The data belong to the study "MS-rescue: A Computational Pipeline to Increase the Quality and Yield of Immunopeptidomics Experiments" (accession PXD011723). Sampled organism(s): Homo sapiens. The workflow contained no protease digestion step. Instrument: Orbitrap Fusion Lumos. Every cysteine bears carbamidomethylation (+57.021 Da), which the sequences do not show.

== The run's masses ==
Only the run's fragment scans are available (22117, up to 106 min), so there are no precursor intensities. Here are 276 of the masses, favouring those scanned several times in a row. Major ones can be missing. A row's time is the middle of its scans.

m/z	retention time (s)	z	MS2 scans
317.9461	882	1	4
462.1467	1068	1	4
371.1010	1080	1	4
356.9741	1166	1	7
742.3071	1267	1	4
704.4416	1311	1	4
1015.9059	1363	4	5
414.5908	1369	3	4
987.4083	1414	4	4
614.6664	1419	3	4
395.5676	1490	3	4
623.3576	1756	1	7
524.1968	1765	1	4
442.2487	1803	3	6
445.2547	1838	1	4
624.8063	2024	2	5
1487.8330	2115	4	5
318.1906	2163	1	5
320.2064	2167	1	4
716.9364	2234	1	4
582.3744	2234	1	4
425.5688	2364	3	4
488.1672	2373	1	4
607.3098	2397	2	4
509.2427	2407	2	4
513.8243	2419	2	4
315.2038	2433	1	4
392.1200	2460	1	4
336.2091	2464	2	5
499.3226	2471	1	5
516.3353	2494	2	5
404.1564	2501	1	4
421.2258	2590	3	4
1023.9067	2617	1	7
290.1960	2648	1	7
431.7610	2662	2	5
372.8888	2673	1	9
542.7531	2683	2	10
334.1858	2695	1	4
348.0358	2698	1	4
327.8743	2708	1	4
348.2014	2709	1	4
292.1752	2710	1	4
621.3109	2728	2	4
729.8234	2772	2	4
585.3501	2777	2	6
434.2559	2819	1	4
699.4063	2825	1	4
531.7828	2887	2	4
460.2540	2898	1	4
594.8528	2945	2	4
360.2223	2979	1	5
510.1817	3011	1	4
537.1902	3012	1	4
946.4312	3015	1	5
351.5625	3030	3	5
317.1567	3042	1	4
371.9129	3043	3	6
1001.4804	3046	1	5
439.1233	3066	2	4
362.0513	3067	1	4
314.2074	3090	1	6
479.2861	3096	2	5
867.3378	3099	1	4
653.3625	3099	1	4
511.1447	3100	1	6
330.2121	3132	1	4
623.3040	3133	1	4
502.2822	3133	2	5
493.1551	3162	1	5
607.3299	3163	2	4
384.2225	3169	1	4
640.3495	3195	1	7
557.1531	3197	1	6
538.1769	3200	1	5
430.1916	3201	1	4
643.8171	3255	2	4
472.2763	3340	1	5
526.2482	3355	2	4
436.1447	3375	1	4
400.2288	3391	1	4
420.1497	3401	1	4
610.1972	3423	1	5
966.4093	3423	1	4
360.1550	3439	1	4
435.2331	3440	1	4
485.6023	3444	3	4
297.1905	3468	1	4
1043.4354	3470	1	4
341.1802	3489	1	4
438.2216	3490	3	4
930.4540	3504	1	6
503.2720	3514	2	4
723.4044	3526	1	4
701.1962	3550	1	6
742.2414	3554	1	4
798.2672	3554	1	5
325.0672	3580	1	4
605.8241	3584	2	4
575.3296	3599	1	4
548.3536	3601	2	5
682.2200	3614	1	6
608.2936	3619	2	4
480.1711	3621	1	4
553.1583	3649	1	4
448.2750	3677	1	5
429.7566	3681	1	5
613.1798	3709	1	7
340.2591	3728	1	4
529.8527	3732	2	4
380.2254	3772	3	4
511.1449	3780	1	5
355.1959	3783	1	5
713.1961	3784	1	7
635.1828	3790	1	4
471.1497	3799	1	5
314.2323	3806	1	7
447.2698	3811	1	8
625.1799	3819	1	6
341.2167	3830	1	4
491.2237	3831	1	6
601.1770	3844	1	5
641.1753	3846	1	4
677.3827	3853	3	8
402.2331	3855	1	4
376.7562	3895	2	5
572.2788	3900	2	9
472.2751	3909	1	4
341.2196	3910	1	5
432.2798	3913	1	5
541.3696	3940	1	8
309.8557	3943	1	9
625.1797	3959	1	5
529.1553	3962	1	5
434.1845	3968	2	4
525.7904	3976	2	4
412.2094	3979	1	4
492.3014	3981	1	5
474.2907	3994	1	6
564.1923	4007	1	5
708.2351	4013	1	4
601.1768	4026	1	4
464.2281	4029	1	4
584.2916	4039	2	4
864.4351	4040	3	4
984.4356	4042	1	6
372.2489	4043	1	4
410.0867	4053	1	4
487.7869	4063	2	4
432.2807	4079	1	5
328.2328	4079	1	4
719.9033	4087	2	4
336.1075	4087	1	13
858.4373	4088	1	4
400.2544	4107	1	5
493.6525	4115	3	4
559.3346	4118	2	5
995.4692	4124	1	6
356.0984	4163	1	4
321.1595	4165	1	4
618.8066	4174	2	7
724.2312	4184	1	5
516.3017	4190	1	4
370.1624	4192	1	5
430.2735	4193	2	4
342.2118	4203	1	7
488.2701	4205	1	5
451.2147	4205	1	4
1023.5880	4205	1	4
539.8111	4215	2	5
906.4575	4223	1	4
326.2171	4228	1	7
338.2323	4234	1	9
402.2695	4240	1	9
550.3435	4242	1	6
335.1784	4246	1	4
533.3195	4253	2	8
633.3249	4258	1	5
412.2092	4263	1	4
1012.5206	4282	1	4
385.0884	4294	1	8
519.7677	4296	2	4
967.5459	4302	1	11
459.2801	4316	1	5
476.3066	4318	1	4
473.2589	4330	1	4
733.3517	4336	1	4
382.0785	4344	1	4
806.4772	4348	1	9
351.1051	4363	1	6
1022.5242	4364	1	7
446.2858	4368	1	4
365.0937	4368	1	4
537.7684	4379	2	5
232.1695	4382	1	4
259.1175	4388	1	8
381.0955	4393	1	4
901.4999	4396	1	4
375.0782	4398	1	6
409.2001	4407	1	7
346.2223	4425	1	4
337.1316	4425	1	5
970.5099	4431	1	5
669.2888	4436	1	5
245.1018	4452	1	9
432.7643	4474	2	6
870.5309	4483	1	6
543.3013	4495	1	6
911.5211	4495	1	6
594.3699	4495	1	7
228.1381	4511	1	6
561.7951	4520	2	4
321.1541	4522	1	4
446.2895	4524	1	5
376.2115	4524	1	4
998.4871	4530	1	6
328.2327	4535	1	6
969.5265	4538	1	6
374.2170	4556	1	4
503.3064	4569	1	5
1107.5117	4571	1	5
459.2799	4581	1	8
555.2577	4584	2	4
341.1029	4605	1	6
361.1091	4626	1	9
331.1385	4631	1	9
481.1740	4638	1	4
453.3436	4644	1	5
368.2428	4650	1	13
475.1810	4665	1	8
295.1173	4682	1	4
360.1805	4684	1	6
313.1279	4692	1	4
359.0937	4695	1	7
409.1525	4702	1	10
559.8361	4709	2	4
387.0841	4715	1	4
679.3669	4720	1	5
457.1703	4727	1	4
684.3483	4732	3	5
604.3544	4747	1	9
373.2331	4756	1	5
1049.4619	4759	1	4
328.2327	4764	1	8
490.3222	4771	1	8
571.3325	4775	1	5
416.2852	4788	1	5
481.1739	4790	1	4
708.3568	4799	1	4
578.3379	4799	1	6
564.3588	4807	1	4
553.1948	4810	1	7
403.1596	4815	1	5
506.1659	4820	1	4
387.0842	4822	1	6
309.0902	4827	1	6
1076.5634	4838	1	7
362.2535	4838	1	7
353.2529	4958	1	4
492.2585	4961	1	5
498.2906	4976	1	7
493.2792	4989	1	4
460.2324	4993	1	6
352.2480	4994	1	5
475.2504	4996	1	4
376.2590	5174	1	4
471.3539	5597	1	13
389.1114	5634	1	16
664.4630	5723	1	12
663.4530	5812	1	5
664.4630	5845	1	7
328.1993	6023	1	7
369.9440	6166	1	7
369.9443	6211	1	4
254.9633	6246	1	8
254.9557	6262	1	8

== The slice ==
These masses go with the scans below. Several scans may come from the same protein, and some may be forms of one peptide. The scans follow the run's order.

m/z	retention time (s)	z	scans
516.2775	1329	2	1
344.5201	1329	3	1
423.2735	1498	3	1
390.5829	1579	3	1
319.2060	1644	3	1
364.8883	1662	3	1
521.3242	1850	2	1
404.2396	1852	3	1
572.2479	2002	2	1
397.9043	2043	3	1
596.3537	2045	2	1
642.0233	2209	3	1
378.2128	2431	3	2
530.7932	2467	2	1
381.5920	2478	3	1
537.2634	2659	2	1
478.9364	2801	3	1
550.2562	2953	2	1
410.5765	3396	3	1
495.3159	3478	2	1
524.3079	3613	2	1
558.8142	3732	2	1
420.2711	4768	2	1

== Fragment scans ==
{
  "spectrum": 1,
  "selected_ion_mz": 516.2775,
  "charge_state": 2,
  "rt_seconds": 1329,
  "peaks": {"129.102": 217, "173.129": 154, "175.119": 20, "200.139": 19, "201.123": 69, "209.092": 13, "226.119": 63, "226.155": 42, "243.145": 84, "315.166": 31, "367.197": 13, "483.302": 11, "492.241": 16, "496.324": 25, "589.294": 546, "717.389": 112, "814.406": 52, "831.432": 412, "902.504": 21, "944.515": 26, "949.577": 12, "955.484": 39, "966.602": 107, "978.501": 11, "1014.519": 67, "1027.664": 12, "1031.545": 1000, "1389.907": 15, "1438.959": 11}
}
Likeliest peptide: SINKPTSER 99%
From: Kinetochore protein NDC80 homolog (NDC80, O14777)
Peak annotations: 173.129 -> a2 | 175.119 -> y1 | 201.123 -> b2 | 226.155 -> KP internal | 243.145 -> NK internal | 315.166 -> b3 | 492.241 -> y4 | 589.294 -> y5 | 717.389 -> y6 | 814.406 -> y7-NH3 | 831.432 -> y7 | 944.515 -> y8 | 1031.545 -> p

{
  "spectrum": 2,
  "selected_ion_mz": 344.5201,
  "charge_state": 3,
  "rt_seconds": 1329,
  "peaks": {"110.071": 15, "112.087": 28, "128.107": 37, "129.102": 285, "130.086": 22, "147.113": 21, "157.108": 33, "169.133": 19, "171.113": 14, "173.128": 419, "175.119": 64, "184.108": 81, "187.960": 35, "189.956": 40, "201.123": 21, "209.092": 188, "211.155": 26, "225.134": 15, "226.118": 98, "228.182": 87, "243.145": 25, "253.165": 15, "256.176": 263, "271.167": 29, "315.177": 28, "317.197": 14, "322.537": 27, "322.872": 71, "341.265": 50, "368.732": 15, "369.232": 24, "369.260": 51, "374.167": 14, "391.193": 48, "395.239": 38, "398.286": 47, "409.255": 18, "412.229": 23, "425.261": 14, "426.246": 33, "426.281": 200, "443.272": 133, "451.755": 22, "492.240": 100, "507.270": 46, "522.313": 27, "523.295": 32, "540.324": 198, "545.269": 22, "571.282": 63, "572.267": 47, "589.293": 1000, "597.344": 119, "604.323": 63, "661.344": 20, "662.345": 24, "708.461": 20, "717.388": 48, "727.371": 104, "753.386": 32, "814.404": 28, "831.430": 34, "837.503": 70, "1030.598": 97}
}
Same neutral mass as scan 1, in a different charge state and at about the same time. Recurring here: scan 1's b2, y1, y4, y5, y6 and y7.
Likeliest peptide: SINKPTSER 99%
From: Kinetochore protein NDC80 homolog (NDC80, O14777)
Peak annotations: 112.087 -> immonium R-NH3 | 157.108 -> y1-H2O | 173.128 -> a2 | 175.119 -> y1 | 201.123 -> b2 | 243.145 -> NK internal | 374.167 -> y3-NH3 | 391.193 -> y3 | 492.240 -> y4 | 571.282 -> y5-H2O | 572.267 -> y5-NH3 | 589.293 -> y5 | 717.388 -> y6 | 814.404 -> y7-NH3 | 831.430 -> y7

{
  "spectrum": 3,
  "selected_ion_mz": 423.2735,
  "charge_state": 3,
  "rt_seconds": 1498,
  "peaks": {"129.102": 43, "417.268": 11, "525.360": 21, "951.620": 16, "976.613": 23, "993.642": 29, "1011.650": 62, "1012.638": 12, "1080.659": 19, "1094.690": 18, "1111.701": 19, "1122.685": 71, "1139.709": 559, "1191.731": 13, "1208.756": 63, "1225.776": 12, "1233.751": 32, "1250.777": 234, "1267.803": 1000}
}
Likeliest peptide: RVLRQALRQK 90%
From: Protein DGCR6L (DGCR6L, Q9BY27) (or a close relative)
Peak annotations: 129.102 -> y1-H2O | 417.268 -> p-H2O^3 | 525.360 -> b4 | 976.613 -> b8-NH3 | 993.642 -> b8 | 1012.638 -> y8 | 1094.690 -> y9-NH3 | 1111.701 -> y9 | 1267.803 -> p

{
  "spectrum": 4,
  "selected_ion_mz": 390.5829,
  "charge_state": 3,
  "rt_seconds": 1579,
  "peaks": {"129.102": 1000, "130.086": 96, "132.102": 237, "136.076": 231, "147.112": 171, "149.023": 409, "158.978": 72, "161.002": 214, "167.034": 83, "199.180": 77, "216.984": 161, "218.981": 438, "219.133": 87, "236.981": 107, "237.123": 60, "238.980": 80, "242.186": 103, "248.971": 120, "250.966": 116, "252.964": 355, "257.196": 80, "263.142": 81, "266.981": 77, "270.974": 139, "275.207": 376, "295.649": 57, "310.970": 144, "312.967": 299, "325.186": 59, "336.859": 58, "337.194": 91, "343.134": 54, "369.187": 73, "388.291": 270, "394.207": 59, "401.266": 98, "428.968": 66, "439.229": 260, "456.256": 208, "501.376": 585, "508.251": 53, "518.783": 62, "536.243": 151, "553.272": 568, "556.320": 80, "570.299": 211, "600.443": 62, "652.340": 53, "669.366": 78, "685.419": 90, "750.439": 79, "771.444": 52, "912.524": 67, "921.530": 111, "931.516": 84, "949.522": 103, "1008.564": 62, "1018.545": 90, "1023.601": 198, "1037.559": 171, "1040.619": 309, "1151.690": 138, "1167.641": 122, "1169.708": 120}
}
Likeliest peptide: KVNNNVLIKK 99%
From: Lysophospholipase D GDPD1 (GDPD1, Q8N9F7)
Peak annotations: 129.102 -> y1-H2O | 130.086 -> y1-NH3 | 147.112 -> y1 | 257.196 -> y2-H2O | 275.207 -> y2 | 325.186 -> b3-NH3 | 343.134 -> NNN internal | 388.291 -> y3 | 439.229 -> b4-NH3 | 456.256 -> b4 | 501.376 -> y4 | 553.272 -> b5-NH3 | 570.299 -> b5 | 600.443 -> y5 | 652.340 -> b6-NH3 | 669.366 -> b6

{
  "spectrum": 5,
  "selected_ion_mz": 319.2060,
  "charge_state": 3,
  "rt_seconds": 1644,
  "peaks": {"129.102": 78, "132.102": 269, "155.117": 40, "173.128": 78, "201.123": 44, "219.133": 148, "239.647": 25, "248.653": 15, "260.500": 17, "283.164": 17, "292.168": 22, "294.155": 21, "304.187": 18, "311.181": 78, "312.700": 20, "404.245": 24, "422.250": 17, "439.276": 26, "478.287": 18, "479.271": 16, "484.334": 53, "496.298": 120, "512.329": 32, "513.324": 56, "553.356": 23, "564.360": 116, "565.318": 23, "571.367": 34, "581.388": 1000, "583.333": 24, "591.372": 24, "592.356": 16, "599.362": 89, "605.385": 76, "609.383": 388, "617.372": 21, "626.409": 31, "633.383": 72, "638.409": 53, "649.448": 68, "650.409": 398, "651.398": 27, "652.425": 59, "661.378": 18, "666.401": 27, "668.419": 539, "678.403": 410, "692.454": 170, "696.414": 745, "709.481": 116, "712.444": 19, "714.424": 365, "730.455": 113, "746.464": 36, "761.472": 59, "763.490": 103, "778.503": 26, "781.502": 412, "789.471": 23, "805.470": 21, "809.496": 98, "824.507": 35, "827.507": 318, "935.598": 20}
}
Likeliest peptide: not identified

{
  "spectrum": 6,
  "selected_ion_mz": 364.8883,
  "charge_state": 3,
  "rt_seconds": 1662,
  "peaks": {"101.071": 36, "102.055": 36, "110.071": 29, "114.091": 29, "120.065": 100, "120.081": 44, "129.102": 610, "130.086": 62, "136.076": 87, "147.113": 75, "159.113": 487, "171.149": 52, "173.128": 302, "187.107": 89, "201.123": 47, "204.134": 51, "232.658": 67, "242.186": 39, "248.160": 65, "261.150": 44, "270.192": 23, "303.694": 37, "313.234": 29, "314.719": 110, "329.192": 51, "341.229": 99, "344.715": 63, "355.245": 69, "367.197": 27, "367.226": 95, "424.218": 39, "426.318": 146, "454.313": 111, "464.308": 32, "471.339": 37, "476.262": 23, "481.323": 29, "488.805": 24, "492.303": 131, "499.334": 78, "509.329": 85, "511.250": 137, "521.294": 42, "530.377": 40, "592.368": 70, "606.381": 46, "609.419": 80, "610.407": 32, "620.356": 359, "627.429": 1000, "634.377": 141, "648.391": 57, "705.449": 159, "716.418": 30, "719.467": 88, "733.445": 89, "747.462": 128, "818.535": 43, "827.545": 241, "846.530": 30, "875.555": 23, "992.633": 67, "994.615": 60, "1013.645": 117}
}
Likeliest peptide: RIALKSGYGK 90%
From: Protein FRG1 (FRG1, Q14331)
Peak annotations: 129.102 -> y1-H2O | 130.086 -> y1-NH3 | 136.076 -> immonium Y | 147.113 -> y1 | 187.107 -> y2-NH3 | 204.134 -> y2 | 270.192 -> b2 | 313.234 -> a3 | 341.229 -> b3 | 367.197 -> y3 | 424.218 -> y4 | 426.318 -> a4 | 454.313 -> b4 | 511.250 -> y5

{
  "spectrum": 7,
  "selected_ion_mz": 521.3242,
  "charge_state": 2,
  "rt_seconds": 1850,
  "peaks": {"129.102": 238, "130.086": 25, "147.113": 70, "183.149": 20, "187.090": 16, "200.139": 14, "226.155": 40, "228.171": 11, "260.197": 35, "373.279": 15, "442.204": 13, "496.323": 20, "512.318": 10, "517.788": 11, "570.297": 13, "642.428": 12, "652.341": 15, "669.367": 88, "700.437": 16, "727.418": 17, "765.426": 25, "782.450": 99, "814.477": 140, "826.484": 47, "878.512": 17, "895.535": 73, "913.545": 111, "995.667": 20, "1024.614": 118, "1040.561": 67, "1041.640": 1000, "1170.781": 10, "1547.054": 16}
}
Against scan 4, this peptide measures about 128.09 Da lighter. The peaks in common include that scan's b5, b6 and y1. Shifted by that mass: scan 4's y3 to 260.197 (y2 here), y4 to 373.279 (y3 here).
Likeliest peptide: KVNNNVLIK 99%
From: Lysophospholipase D GDPD1 (GDPD1, Q8N9F7)
Peak annotations: 129.102 -> y1-H2O | 130.086 -> y1-NH3 | 147.113 -> y1 | 228.171 -> b2 | 260.197 -> y2 | 373.279 -> y3 | 442.204 -> VNNN internal | 512.318 -> p-H2O^2 | 570.297 -> b5 | 652.341 -> b6-NH3 | 669.367 -> b6 | 700.437 -> y6 | 765.426 -> b7-NH3 | 782.450 -> b7 | 814.477 -> y7 | 878.512 -> b8-NH3 | 895.535 -> b8 | 913.545 -> y8 | 1041.640 -> p

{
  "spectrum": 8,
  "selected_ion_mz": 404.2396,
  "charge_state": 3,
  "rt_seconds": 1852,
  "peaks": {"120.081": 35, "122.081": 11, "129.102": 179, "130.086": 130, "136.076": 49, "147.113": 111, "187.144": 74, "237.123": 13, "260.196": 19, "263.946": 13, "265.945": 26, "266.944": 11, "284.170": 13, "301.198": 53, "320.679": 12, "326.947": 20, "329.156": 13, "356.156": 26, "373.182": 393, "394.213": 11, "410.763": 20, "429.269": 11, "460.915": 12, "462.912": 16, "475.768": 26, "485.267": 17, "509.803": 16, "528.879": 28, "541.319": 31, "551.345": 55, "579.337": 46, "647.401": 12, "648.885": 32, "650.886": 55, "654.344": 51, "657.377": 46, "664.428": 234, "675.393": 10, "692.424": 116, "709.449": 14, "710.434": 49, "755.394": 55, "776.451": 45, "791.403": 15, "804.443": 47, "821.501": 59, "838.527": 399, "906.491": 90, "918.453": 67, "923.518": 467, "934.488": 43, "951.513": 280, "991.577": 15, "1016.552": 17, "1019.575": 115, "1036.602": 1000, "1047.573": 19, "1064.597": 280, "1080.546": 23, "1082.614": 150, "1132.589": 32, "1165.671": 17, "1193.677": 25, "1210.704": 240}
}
Likeliest peptide: RTDKRFFLK 99%
From: Origin recognition complex subunit 5 (ORC5, O43913)
Peak annotations: 120.081 -> immonium F | 129.102 -> y1-H2O | 130.086 -> y1-NH3 | 147.113 -> y1 | 260.196 -> y2 | 320.679 -> b5-NH3^2 | 356.156 -> b3-NH3 | 373.182 -> b3 | 394.213 -> b6-NH3^2 | 579.337 -> KRFF internal | 657.377 -> b5 | 710.434 -> y5 | 776.451 -> a6 | 804.443 -> b6 | 821.501 -> y6-NH3 | 838.527 -> y6 | 923.518 -> a7 | 934.488 -> b7-NH3 | 951.513 -> b7 | 1036.602 -> a8 | 1047.573 -> b8-NH3 | 1064.597 -> b8 | 1210.704 -> p

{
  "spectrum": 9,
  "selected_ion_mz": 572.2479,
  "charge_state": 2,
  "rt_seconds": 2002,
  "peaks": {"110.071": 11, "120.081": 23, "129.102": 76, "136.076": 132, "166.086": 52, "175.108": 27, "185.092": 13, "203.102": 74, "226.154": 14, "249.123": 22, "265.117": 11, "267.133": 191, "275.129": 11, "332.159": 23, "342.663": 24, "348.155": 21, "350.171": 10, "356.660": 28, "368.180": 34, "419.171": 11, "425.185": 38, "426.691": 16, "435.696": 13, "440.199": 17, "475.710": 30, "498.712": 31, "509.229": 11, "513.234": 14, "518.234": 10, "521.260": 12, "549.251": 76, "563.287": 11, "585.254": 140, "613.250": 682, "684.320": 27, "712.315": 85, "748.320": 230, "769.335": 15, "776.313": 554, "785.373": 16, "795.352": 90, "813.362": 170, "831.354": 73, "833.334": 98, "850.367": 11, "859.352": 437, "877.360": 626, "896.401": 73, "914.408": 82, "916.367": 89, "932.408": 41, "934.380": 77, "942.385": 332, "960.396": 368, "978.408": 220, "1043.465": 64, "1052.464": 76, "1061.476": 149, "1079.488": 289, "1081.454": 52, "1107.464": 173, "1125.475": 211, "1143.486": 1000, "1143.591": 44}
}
Likeliest peptide: M(ox)RDGHYTTF 99%
From: Ubiquitin carboxyl-terminal hydrolase 11 (USP11, P51784)
Peak annotations: 110.071 -> immonium H | 120.081 -> immonium F | 136.076 -> immonium Y | 166.086 -> y1 | 175.108 -> TT-CO internal | 185.092 -> TT-H2O internal | 203.102 -> TT internal | 249.123 -> y2-H2O | 265.117 -> YT internal | 267.133 -> y2 | 350.171 -> y3-H2O | 368.180 -> y3 | 419.171 -> b3 | 513.234 -> y4-H2O | 549.251 -> b5-CH4SO | 585.254 -> a5 | 613.250 -> b5 | 712.315 -> b6-CH4SO | 748.320 -> a6 | 776.313 -> b6 | 813.362 -> b7-CH4SO | 859.352 -> b7-H2O | 877.360 -> b7 | 914.408 -> b8-CH4SO | 960.396 -> b8-H2O | 978.408 -> b8 | 1143.486 -> p

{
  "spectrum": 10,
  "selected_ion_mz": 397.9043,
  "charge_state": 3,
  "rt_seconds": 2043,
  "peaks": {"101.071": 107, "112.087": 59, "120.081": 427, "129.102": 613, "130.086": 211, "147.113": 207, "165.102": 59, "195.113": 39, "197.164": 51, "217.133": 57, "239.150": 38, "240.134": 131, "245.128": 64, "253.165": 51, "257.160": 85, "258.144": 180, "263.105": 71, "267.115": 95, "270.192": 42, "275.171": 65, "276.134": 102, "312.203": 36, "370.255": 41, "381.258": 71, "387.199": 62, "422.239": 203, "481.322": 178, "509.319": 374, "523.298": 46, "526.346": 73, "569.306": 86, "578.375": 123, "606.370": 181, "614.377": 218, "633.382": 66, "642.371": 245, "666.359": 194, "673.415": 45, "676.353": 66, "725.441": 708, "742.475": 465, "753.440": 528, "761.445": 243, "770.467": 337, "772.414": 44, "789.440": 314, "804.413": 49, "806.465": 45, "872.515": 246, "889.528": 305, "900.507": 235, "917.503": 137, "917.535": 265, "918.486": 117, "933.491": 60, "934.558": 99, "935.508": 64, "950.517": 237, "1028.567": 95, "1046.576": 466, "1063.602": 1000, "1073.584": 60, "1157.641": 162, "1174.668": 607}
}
Likeliest peptide: KLRQPFFQK 99%
From: Protein SET (SET, Q01105) (or a close relative)
Peak annotations: 101.071 -> immonium Q | 112.087 -> immonium R-NH3 | 120.081 -> immonium F | 129.102 -> y1-H2O | 130.086 -> y1-NH3 | 147.113 -> y1 | 217.133 -> PF-CO internal | 245.128 -> PF internal | 257.160 -> y2-H2O | 258.144 -> y2-NH3 | 270.192 -> LR internal | 275.171 -> y2 | 276.134 -> FQ internal | 312.203 -> b5^2 | 381.258 -> b3-NH3 | 422.239 -> y3 | 509.319 -> b4-NH3 | 523.298 -> b8^2 | 526.346 -> b4 | 569.306 -> y4 | 606.370 -> b5-NH3 | 666.359 -> y5 | 742.475 -> a6 | 753.440 -> b6-NH3 | 770.467 -> b6 | 900.507 -> b7-NH3 | 917.535 -> b7 | 933.491 -> y7-NH3 | 950.517 -> y7 | 1028.567 -> b8-NH3 | 1046.576 -> y8-NH3 | 1063.602 -> y8

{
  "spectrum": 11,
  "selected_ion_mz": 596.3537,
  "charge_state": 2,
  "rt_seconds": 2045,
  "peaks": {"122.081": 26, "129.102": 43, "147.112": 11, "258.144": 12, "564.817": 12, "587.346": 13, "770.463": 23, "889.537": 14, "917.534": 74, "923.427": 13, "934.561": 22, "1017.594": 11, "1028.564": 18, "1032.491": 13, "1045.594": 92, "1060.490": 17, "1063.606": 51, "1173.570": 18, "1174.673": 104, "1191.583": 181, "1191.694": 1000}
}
Same neutral mass as scan 10, at another charge and at about the same time. The peaks in common include scan 10's b6, b7, y1 and y8.
Likeliest peptide: KLRQPFFQK 99%
From: Protein SET (SET, Q01105) (or a close relative)
Peak annotations: 129.102 -> y1-H2O | 147.112 -> y1 | 258.144 -> y2-NH3 | 587.346 -> p-H2O^2 | 770.463 -> b6 | 889.537 -> a7 | 917.534 -> b7 | 1017.594 -> a8 | 1028.564 -> b8-NH3 | 1045.594 -> b8 | 1063.606 -> y8 | 1191.694 -> p

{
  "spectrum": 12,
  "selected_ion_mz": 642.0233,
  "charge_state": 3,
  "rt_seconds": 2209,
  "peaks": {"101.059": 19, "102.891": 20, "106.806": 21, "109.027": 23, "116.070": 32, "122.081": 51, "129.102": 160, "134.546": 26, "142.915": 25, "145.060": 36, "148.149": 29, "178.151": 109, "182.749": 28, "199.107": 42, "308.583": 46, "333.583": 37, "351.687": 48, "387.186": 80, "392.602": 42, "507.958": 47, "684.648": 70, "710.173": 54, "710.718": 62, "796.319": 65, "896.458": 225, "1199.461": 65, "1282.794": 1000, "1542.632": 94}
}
Likeliest peptide: no confident match

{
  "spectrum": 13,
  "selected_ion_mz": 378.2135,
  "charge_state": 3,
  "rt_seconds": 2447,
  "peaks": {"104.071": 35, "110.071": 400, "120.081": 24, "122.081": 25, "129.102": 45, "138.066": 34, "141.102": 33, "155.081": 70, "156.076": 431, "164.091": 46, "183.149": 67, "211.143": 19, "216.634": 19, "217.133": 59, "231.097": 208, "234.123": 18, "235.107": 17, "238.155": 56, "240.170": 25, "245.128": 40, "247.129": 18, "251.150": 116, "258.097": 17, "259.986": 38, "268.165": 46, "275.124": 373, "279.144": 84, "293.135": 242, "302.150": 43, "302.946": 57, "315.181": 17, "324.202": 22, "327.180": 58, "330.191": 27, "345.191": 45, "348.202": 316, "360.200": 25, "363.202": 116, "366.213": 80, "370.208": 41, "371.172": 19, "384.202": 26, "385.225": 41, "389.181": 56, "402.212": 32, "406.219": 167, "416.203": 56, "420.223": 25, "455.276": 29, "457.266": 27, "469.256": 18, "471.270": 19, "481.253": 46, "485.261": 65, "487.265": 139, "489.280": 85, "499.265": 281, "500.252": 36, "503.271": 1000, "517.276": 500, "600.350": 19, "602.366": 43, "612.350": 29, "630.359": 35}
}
Likeliest peptide: KSFPGIPLHH 98%
From: Cyclin-dependent kinase 7 (CDK7, P50613)
Peak annotations: 110.071 -> immonium H | 120.081 -> immonium F | 138.066 -> y1-H2O | 155.081 -> PG internal | 156.076 -> y1 | 183.149 -> IP-CO internal | 211.143 -> IP internal | 217.133 -> FP-CO internal | 235.107 -> SF internal | 245.128 -> FP internal | 251.150 -> LH internal | 268.165 -> PGI internal | 275.124 -> y2-H2O | 293.135 -> y2 | 302.150 -> FPG internal | 345.191 -> b3-H2O | 348.202 -> PLH internal | 363.202 -> b3 | 389.181 -> SFPG internal | 406.219 -> y3 | 485.261 -> y4-H2O | 489.280 -> b9^2 | 499.265 -> b5-H2O | 500.252 -> b5-NH3 | 503.271 -> y4 | 517.276 -> b5 | 602.366 -> a6 | 612.350 -> b6-H2O | 630.359 -> b6

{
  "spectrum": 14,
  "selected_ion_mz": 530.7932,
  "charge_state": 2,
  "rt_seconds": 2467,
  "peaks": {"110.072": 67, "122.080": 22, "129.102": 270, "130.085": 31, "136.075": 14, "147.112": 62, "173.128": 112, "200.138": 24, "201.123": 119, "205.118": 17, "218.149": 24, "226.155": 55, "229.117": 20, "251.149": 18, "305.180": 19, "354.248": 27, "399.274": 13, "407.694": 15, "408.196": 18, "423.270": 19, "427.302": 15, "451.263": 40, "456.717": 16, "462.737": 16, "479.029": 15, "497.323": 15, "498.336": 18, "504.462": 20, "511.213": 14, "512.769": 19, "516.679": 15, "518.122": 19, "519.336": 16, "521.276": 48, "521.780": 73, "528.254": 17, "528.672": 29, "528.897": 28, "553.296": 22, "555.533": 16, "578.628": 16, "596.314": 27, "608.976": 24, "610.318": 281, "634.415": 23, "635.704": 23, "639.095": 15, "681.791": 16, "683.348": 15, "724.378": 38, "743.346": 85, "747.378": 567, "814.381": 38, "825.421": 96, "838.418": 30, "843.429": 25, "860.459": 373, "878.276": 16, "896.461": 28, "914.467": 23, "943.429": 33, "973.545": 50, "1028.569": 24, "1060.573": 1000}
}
Likeliest peptide: SLLHGTFSAK 99%
From: tRNA (adenine(58)-N(1))-methyltransferase non-catalytic subunit TRM6 (TRMT6, Q9UJA5)
Peak annotations: 110.072 -> immonium H | 129.102 -> y1-H2O | 130.085 -> y1-NH3 | 147.112 -> y1 | 173.128 -> a2 | 200.138 -> y2-H2O | 201.123 -> b2 | 218.149 -> y2 | 251.149 -> LH internal | 305.180 -> y3 | 423.270 -> a4 | 451.263 -> b4 | 553.296 -> y5 | 610.318 -> y6 | 747.378 -> y7 | 825.421 -> b8-H2O | 843.429 -> b8 | 860.459 -> y8 | 896.461 -> b9-H2O | 914.467 -> b9 | 973.545 -> y9 | 1060.573 -> p

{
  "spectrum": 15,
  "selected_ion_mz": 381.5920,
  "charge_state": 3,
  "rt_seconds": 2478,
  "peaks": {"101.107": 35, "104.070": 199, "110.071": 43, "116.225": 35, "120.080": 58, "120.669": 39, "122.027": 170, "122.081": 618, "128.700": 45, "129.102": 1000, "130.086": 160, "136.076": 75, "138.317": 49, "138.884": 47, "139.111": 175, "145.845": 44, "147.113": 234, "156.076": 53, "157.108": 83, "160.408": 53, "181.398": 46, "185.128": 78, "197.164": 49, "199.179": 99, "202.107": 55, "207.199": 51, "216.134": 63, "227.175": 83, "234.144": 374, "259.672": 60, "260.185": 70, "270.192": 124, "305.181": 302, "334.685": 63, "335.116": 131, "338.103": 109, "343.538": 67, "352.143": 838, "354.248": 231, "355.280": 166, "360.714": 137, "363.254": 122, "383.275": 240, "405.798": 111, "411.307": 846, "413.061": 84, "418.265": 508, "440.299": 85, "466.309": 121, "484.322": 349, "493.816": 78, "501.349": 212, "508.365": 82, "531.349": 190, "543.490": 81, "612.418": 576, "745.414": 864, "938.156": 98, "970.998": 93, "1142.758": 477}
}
Likeliest peptide: RLLTKLLASK 99%
From: Protein fem-1 homolog C (FEM1C, Q96JP0)
Peak annotations: 101.107 -> immonium K | 129.102 -> y1-H2O | 130.086 -> y1-NH3 | 147.113 -> y1 | 216.134 -> y2-H2O | 234.144 -> y2 | 270.192 -> b2 | 305.181 -> y3 | 354.248 -> b6-H2O^2 | 355.280 -> a3 | 363.254 -> b6^2 | 383.275 -> b3 | 418.265 -> y4 | 466.309 -> b4-H2O | 484.322 -> b4 | 531.349 -> y5 | 612.418 -> b5 | 1142.758 -> p

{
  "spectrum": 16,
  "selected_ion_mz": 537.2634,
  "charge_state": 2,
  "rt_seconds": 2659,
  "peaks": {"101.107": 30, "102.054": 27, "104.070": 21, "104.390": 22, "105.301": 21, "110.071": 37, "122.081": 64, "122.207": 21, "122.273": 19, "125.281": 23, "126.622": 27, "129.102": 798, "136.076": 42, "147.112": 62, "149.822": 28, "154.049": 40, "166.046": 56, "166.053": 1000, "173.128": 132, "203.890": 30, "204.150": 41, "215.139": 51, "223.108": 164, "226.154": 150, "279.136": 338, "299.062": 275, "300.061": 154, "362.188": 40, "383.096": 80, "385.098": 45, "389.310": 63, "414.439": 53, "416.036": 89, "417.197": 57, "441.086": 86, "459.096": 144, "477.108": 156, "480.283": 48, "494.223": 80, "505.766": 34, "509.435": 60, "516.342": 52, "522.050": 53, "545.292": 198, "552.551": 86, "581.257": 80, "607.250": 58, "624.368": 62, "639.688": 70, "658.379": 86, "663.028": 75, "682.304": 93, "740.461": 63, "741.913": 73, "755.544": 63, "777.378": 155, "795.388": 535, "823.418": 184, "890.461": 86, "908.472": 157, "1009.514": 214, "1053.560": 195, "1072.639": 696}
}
Likeliest peptide: SYKDSTLIM(ox) 99%
From: 14-3-3 protein eta (YWHAH, Q04917) (or a close relative)
Peak annotations: 101.107 -> immonium K | 102.054 -> y1-CH4SO | 136.076 -> immonium Y | 166.053 -> y1 | 215.139 -> y2-CH4SO | 223.108 -> a2 | 279.136 -> y2 | 417.197 -> DSTL internal | 494.223 -> b4 | 581.257 -> b5 | 682.304 -> b6 | 777.378 -> b7-H2O | 795.388 -> b7 | 823.418 -> y7 | 890.461 -> b8-H2O | 908.472 -> b8

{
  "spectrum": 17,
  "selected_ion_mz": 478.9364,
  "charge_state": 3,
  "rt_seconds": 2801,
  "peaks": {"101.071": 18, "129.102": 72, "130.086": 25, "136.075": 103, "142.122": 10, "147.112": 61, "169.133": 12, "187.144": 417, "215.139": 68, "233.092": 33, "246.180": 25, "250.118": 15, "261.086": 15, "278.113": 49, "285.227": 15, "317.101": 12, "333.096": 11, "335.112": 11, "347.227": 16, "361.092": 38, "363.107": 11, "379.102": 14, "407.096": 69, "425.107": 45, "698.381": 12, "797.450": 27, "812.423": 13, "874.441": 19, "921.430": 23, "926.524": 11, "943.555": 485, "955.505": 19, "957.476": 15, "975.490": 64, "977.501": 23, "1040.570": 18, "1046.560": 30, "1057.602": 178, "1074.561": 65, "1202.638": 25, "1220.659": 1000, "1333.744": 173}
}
Likeliest peptide: TLYNPERTITVK 99%
From: Insulin-like growth factor 2 mRNA-binding protein 1 (IGF2BP1, Q9NZI8) (or a close relative)
Peak annotations: 129.102 -> y1-H2O | 130.086 -> y1-NH3 | 136.075 -> immonium Y | 147.112 -> y1 | 187.144 -> a2 | 215.139 -> b2 | 246.180 -> y2 | 250.118 -> YN-CO internal | 278.113 -> YN internal | 347.227 -> y3 | 698.381 -> PERTIT internal | 874.441 -> b7 | 926.524 -> y8-NH3 | 943.555 -> y8 | 957.476 -> b8-H2O | 975.490 -> b8 | 1040.570 -> y9-NH3 | 1057.602 -> y9 | 1220.659 -> y10 | 1333.744 -> y11

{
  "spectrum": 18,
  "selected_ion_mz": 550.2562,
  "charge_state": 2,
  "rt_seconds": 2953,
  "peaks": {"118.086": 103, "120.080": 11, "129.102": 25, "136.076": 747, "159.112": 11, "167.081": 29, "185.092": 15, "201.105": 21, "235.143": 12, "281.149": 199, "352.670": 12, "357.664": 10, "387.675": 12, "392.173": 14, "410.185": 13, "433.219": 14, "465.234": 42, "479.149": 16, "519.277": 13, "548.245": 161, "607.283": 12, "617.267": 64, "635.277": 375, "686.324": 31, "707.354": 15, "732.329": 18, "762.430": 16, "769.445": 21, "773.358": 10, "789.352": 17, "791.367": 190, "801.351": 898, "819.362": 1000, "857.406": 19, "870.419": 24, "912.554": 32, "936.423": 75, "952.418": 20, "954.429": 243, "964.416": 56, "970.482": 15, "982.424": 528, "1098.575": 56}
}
Likeliest peptide: RFEDSPSYV 99%
From: SWI/SNF-related matrix-associated actin-dependent regulator of chromatin subfamily A member 5 (SMARCA5, O60264)
Peak annotations: 118.086 -> y1 | 120.080 -> immonium F | 136.076 -> immonium Y | 167.081 -> SP-H2O internal | 185.092 -> SP internal | 281.149 -> y2 | 357.664 -> b6-H2O^2 | 410.185 -> b7^2 | 433.219 -> b3 | 465.234 -> y4 | 548.245 -> b4 | 607.283 -> a5 | 617.267 -> b5-H2O | 635.277 -> b5 | 732.329 -> b6 | 791.367 -> a7 | 801.351 -> b7-H2O | 819.362 -> b7 | 954.429 -> a8 | 964.416 -> b8-H2O | 982.424 -> b8

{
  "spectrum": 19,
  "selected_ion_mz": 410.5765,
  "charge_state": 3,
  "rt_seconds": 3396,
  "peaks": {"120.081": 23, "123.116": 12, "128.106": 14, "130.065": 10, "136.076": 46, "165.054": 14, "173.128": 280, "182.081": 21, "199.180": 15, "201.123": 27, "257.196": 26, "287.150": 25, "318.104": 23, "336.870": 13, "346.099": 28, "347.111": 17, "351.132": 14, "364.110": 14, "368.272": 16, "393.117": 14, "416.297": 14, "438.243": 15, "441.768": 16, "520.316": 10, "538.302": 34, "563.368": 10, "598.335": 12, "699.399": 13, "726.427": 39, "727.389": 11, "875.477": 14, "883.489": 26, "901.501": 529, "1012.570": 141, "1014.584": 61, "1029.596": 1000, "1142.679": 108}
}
Likeliest peptide: SIFRYFLRK 99%
From: Ankyrin repeat and SOCS box protein 3 (ASB3, Q9Y575)
Peak annotations: 120.081 -> immonium F | 136.076 -> immonium Y | 173.128 -> a2 | 201.123 -> b2 | 416.297 -> y3 | 441.768 -> y6^2 | 563.368 -> y4 | 726.427 -> y5 | 1012.570 -> y7-NH3 | 1029.596 -> y7 | 1142.679 -> y8

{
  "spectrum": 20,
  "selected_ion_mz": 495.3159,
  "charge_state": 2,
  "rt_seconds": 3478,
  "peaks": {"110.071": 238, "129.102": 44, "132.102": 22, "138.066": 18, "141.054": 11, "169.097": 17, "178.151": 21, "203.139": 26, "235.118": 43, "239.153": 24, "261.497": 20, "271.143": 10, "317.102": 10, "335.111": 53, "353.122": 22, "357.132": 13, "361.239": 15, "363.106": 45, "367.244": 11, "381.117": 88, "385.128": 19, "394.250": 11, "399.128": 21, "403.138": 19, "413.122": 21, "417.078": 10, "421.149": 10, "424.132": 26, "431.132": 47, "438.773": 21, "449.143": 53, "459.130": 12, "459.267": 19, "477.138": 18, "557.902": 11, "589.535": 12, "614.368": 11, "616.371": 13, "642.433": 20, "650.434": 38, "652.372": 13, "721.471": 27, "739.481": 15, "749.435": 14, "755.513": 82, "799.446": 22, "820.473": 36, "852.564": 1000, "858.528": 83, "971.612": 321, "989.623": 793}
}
Likeliest peptide: HPIRLGLAL 99%
From: 14-3-3 protein eta (YWHAH, Q04917) (or a close relative)
Peak annotations: 110.071 -> immonium H | 132.102 -> y1 | 203.139 -> y2 | 235.118 -> b2 | 367.244 -> PIR internal | 394.250 -> b7^2 | 642.433 -> y6 | 650.434 -> PIRLGL internal | 755.513 -> y7 | 852.564 -> y8 | 858.528 -> b8 | 989.623 -> p

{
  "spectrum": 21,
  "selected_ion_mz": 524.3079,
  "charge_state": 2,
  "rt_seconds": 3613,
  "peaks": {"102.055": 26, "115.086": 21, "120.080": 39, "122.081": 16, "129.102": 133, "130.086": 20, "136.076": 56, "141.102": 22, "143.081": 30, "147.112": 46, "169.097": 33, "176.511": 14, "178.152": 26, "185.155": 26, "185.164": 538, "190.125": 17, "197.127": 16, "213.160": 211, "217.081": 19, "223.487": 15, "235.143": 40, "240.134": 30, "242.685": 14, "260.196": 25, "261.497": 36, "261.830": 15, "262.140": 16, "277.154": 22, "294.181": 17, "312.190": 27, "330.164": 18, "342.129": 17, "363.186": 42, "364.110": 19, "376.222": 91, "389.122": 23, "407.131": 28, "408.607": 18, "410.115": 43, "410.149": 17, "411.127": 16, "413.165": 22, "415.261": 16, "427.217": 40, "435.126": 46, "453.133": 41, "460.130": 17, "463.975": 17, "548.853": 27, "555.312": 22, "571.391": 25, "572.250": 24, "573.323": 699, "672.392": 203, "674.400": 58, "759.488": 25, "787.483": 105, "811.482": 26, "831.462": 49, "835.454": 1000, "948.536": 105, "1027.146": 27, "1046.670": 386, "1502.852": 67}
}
Likeliest peptide: VIYVPLTDK 99%
From: Protein-L-isoaspartate(D-aspartate) O-methyltransferase (PCMT1, P22061)
Peak annotations: 129.102 -> y1-H2O | 130.086 -> y1-NH3 | 136.076 -> immonium Y | 147.112 -> y1 | 185.164 -> a2 | 197.127 -> VP internal | 213.160 -> b2 | 217.081 -> TD internal | 262.140 -> y2 | 277.154 -> IY internal | 294.181 -> PLT-H2O internal | 312.190 -> PLT internal | 330.164 -> LTD internal | 363.186 -> y3 | 376.222 -> b3 | 427.217 -> PLTD internal | 555.312 -> y5-H2O | 573.323 -> y5 | 672.392 -> y6 | 835.454 -> y7 | 948.536 -> y8

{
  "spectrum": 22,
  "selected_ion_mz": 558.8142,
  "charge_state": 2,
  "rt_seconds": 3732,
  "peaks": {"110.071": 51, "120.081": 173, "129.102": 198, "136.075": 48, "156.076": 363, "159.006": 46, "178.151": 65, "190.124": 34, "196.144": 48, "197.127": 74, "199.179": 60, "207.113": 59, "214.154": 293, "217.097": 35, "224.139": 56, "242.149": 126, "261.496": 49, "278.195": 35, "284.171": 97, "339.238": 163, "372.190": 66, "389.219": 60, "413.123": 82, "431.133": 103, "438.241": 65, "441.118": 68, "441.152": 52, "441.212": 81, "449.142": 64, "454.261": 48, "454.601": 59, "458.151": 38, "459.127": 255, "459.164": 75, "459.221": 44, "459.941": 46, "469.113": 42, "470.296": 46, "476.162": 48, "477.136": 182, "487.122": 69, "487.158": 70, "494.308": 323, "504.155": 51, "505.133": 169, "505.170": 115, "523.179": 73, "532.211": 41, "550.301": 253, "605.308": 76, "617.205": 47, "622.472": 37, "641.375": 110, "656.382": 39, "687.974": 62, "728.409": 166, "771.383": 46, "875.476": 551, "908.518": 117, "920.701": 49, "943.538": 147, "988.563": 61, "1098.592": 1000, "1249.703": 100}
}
Likeliest peptide: QLFSFPIKH 99%
From: CCR4-NOT transcription complex subunit 1 (CNOT1, A5YKK6)
Peak annotations: 110.071 -> immonium H | 120.081 -> immonium F | 156.076 -> y1 | 214.154 -> a2 | 224.139 -> b2-H2O | 242.149 -> b2 | 284.171 -> y2 | 339.238 -> PIK internal | 372.190 -> b3-NH3 | 389.219 -> b3 | 438.241 -> y7^2 | 459.221 -> b4-NH3 | 494.308 -> y4 | 550.301 -> p-NH3^2 | 605.308 -> b5-H2O | 641.375 -> y5 | 728.409 -> y6 | 875.476 -> y7 | 943.538 -> b8-H2O | 988.563 -> y8

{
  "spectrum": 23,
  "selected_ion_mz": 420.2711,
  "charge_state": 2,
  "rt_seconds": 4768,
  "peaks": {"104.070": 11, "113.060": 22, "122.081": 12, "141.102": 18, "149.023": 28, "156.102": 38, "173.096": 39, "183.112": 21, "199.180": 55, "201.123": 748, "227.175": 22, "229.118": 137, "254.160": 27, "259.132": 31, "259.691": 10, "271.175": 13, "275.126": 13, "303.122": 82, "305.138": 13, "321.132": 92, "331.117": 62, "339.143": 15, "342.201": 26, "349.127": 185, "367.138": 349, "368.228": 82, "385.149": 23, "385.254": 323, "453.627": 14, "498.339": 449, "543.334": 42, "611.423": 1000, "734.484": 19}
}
Likeliest peptide: DIIIPLR 45% / DLIIRPL 15% / LDLLPRL 5%
The evidence is split between these peptides.
Peak annotations (top candidate): 199.180 -> II-CO internal | 201.123 -> a2 | 227.175 -> II internal | 229.118 -> b2 | 271.175 -> y2-NH3 | 342.201 -> b3 | 368.228 -> y3-NH3 | 385.254 -> y3 | 498.339 -> y4 | 611.423 -> y5

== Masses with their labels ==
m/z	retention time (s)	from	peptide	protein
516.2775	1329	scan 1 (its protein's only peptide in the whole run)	SINKPTSER	NDC80 (rests on one peptide)
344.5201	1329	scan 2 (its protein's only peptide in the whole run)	SINKPTSER	NDC80 (rests on one peptide)
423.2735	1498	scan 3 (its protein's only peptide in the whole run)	RVLRQALRQK	DGCR6L (or a close relative) (rests on one peptide)
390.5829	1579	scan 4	KVNNNVLIKK	GDPD1
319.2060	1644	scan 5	unlabelled	-
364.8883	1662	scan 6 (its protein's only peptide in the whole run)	RIALKSGYGK	FRG1 (rests on one peptide)
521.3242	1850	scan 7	KVNNNVLIK	GDPD1
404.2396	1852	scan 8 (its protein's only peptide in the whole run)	RTDKRFFLK	ORC5 (rests on one peptide)
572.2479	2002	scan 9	M(ox)RDGHYTTF	USP11
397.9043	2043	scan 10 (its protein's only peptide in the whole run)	KLRQPFFQK	SET (or a close relative) (rests on one peptide)
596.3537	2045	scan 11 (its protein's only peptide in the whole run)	KLRQPFFQK	SET (or a close relative) (rests on one peptide)
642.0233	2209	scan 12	unlabelled	-
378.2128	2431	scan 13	KSFPGIPLHH	CDK7
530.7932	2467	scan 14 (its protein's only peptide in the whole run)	SLLHGTFSAK	TRMT6 (rests on one peptide)
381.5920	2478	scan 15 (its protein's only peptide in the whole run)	RLLTKLLASK	FEM1C (rests on one peptide)
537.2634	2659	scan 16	SYKDSTLIM(ox)	YWHAH (or a close relative)
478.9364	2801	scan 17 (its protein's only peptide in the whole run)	TLYNPERTITVK	IGF2BP1 (or a close relative) (rests on one peptide)
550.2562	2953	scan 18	RFEDSPSYV	SMARCA5
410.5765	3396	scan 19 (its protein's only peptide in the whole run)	SIFRYFLRK	ASB3 (rests on one peptide)
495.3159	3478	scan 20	HPIRLGLAL	YWHAH (or a close relative)
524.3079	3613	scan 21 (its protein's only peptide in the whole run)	VIYVPLTDK	PCMT1 (rests on one peptide)
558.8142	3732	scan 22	QLFSFPIKH	CNOT1
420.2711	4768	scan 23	DIIIPLR (only a guess)	-

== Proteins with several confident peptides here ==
- Scans 4 and 7: 2 peptides of Lysophospholipase D GDPD1 (GDPD1, Q8N9F7). These scans cover residues 153-162 of its 314 residues.
- Scans 16 and 20: 2 peptides of 14-3-3 protein eta (YWHAH, Q04917). These scans cover residues 169-177 and 215-223 of its 246 residues. Each could also come from a close relative.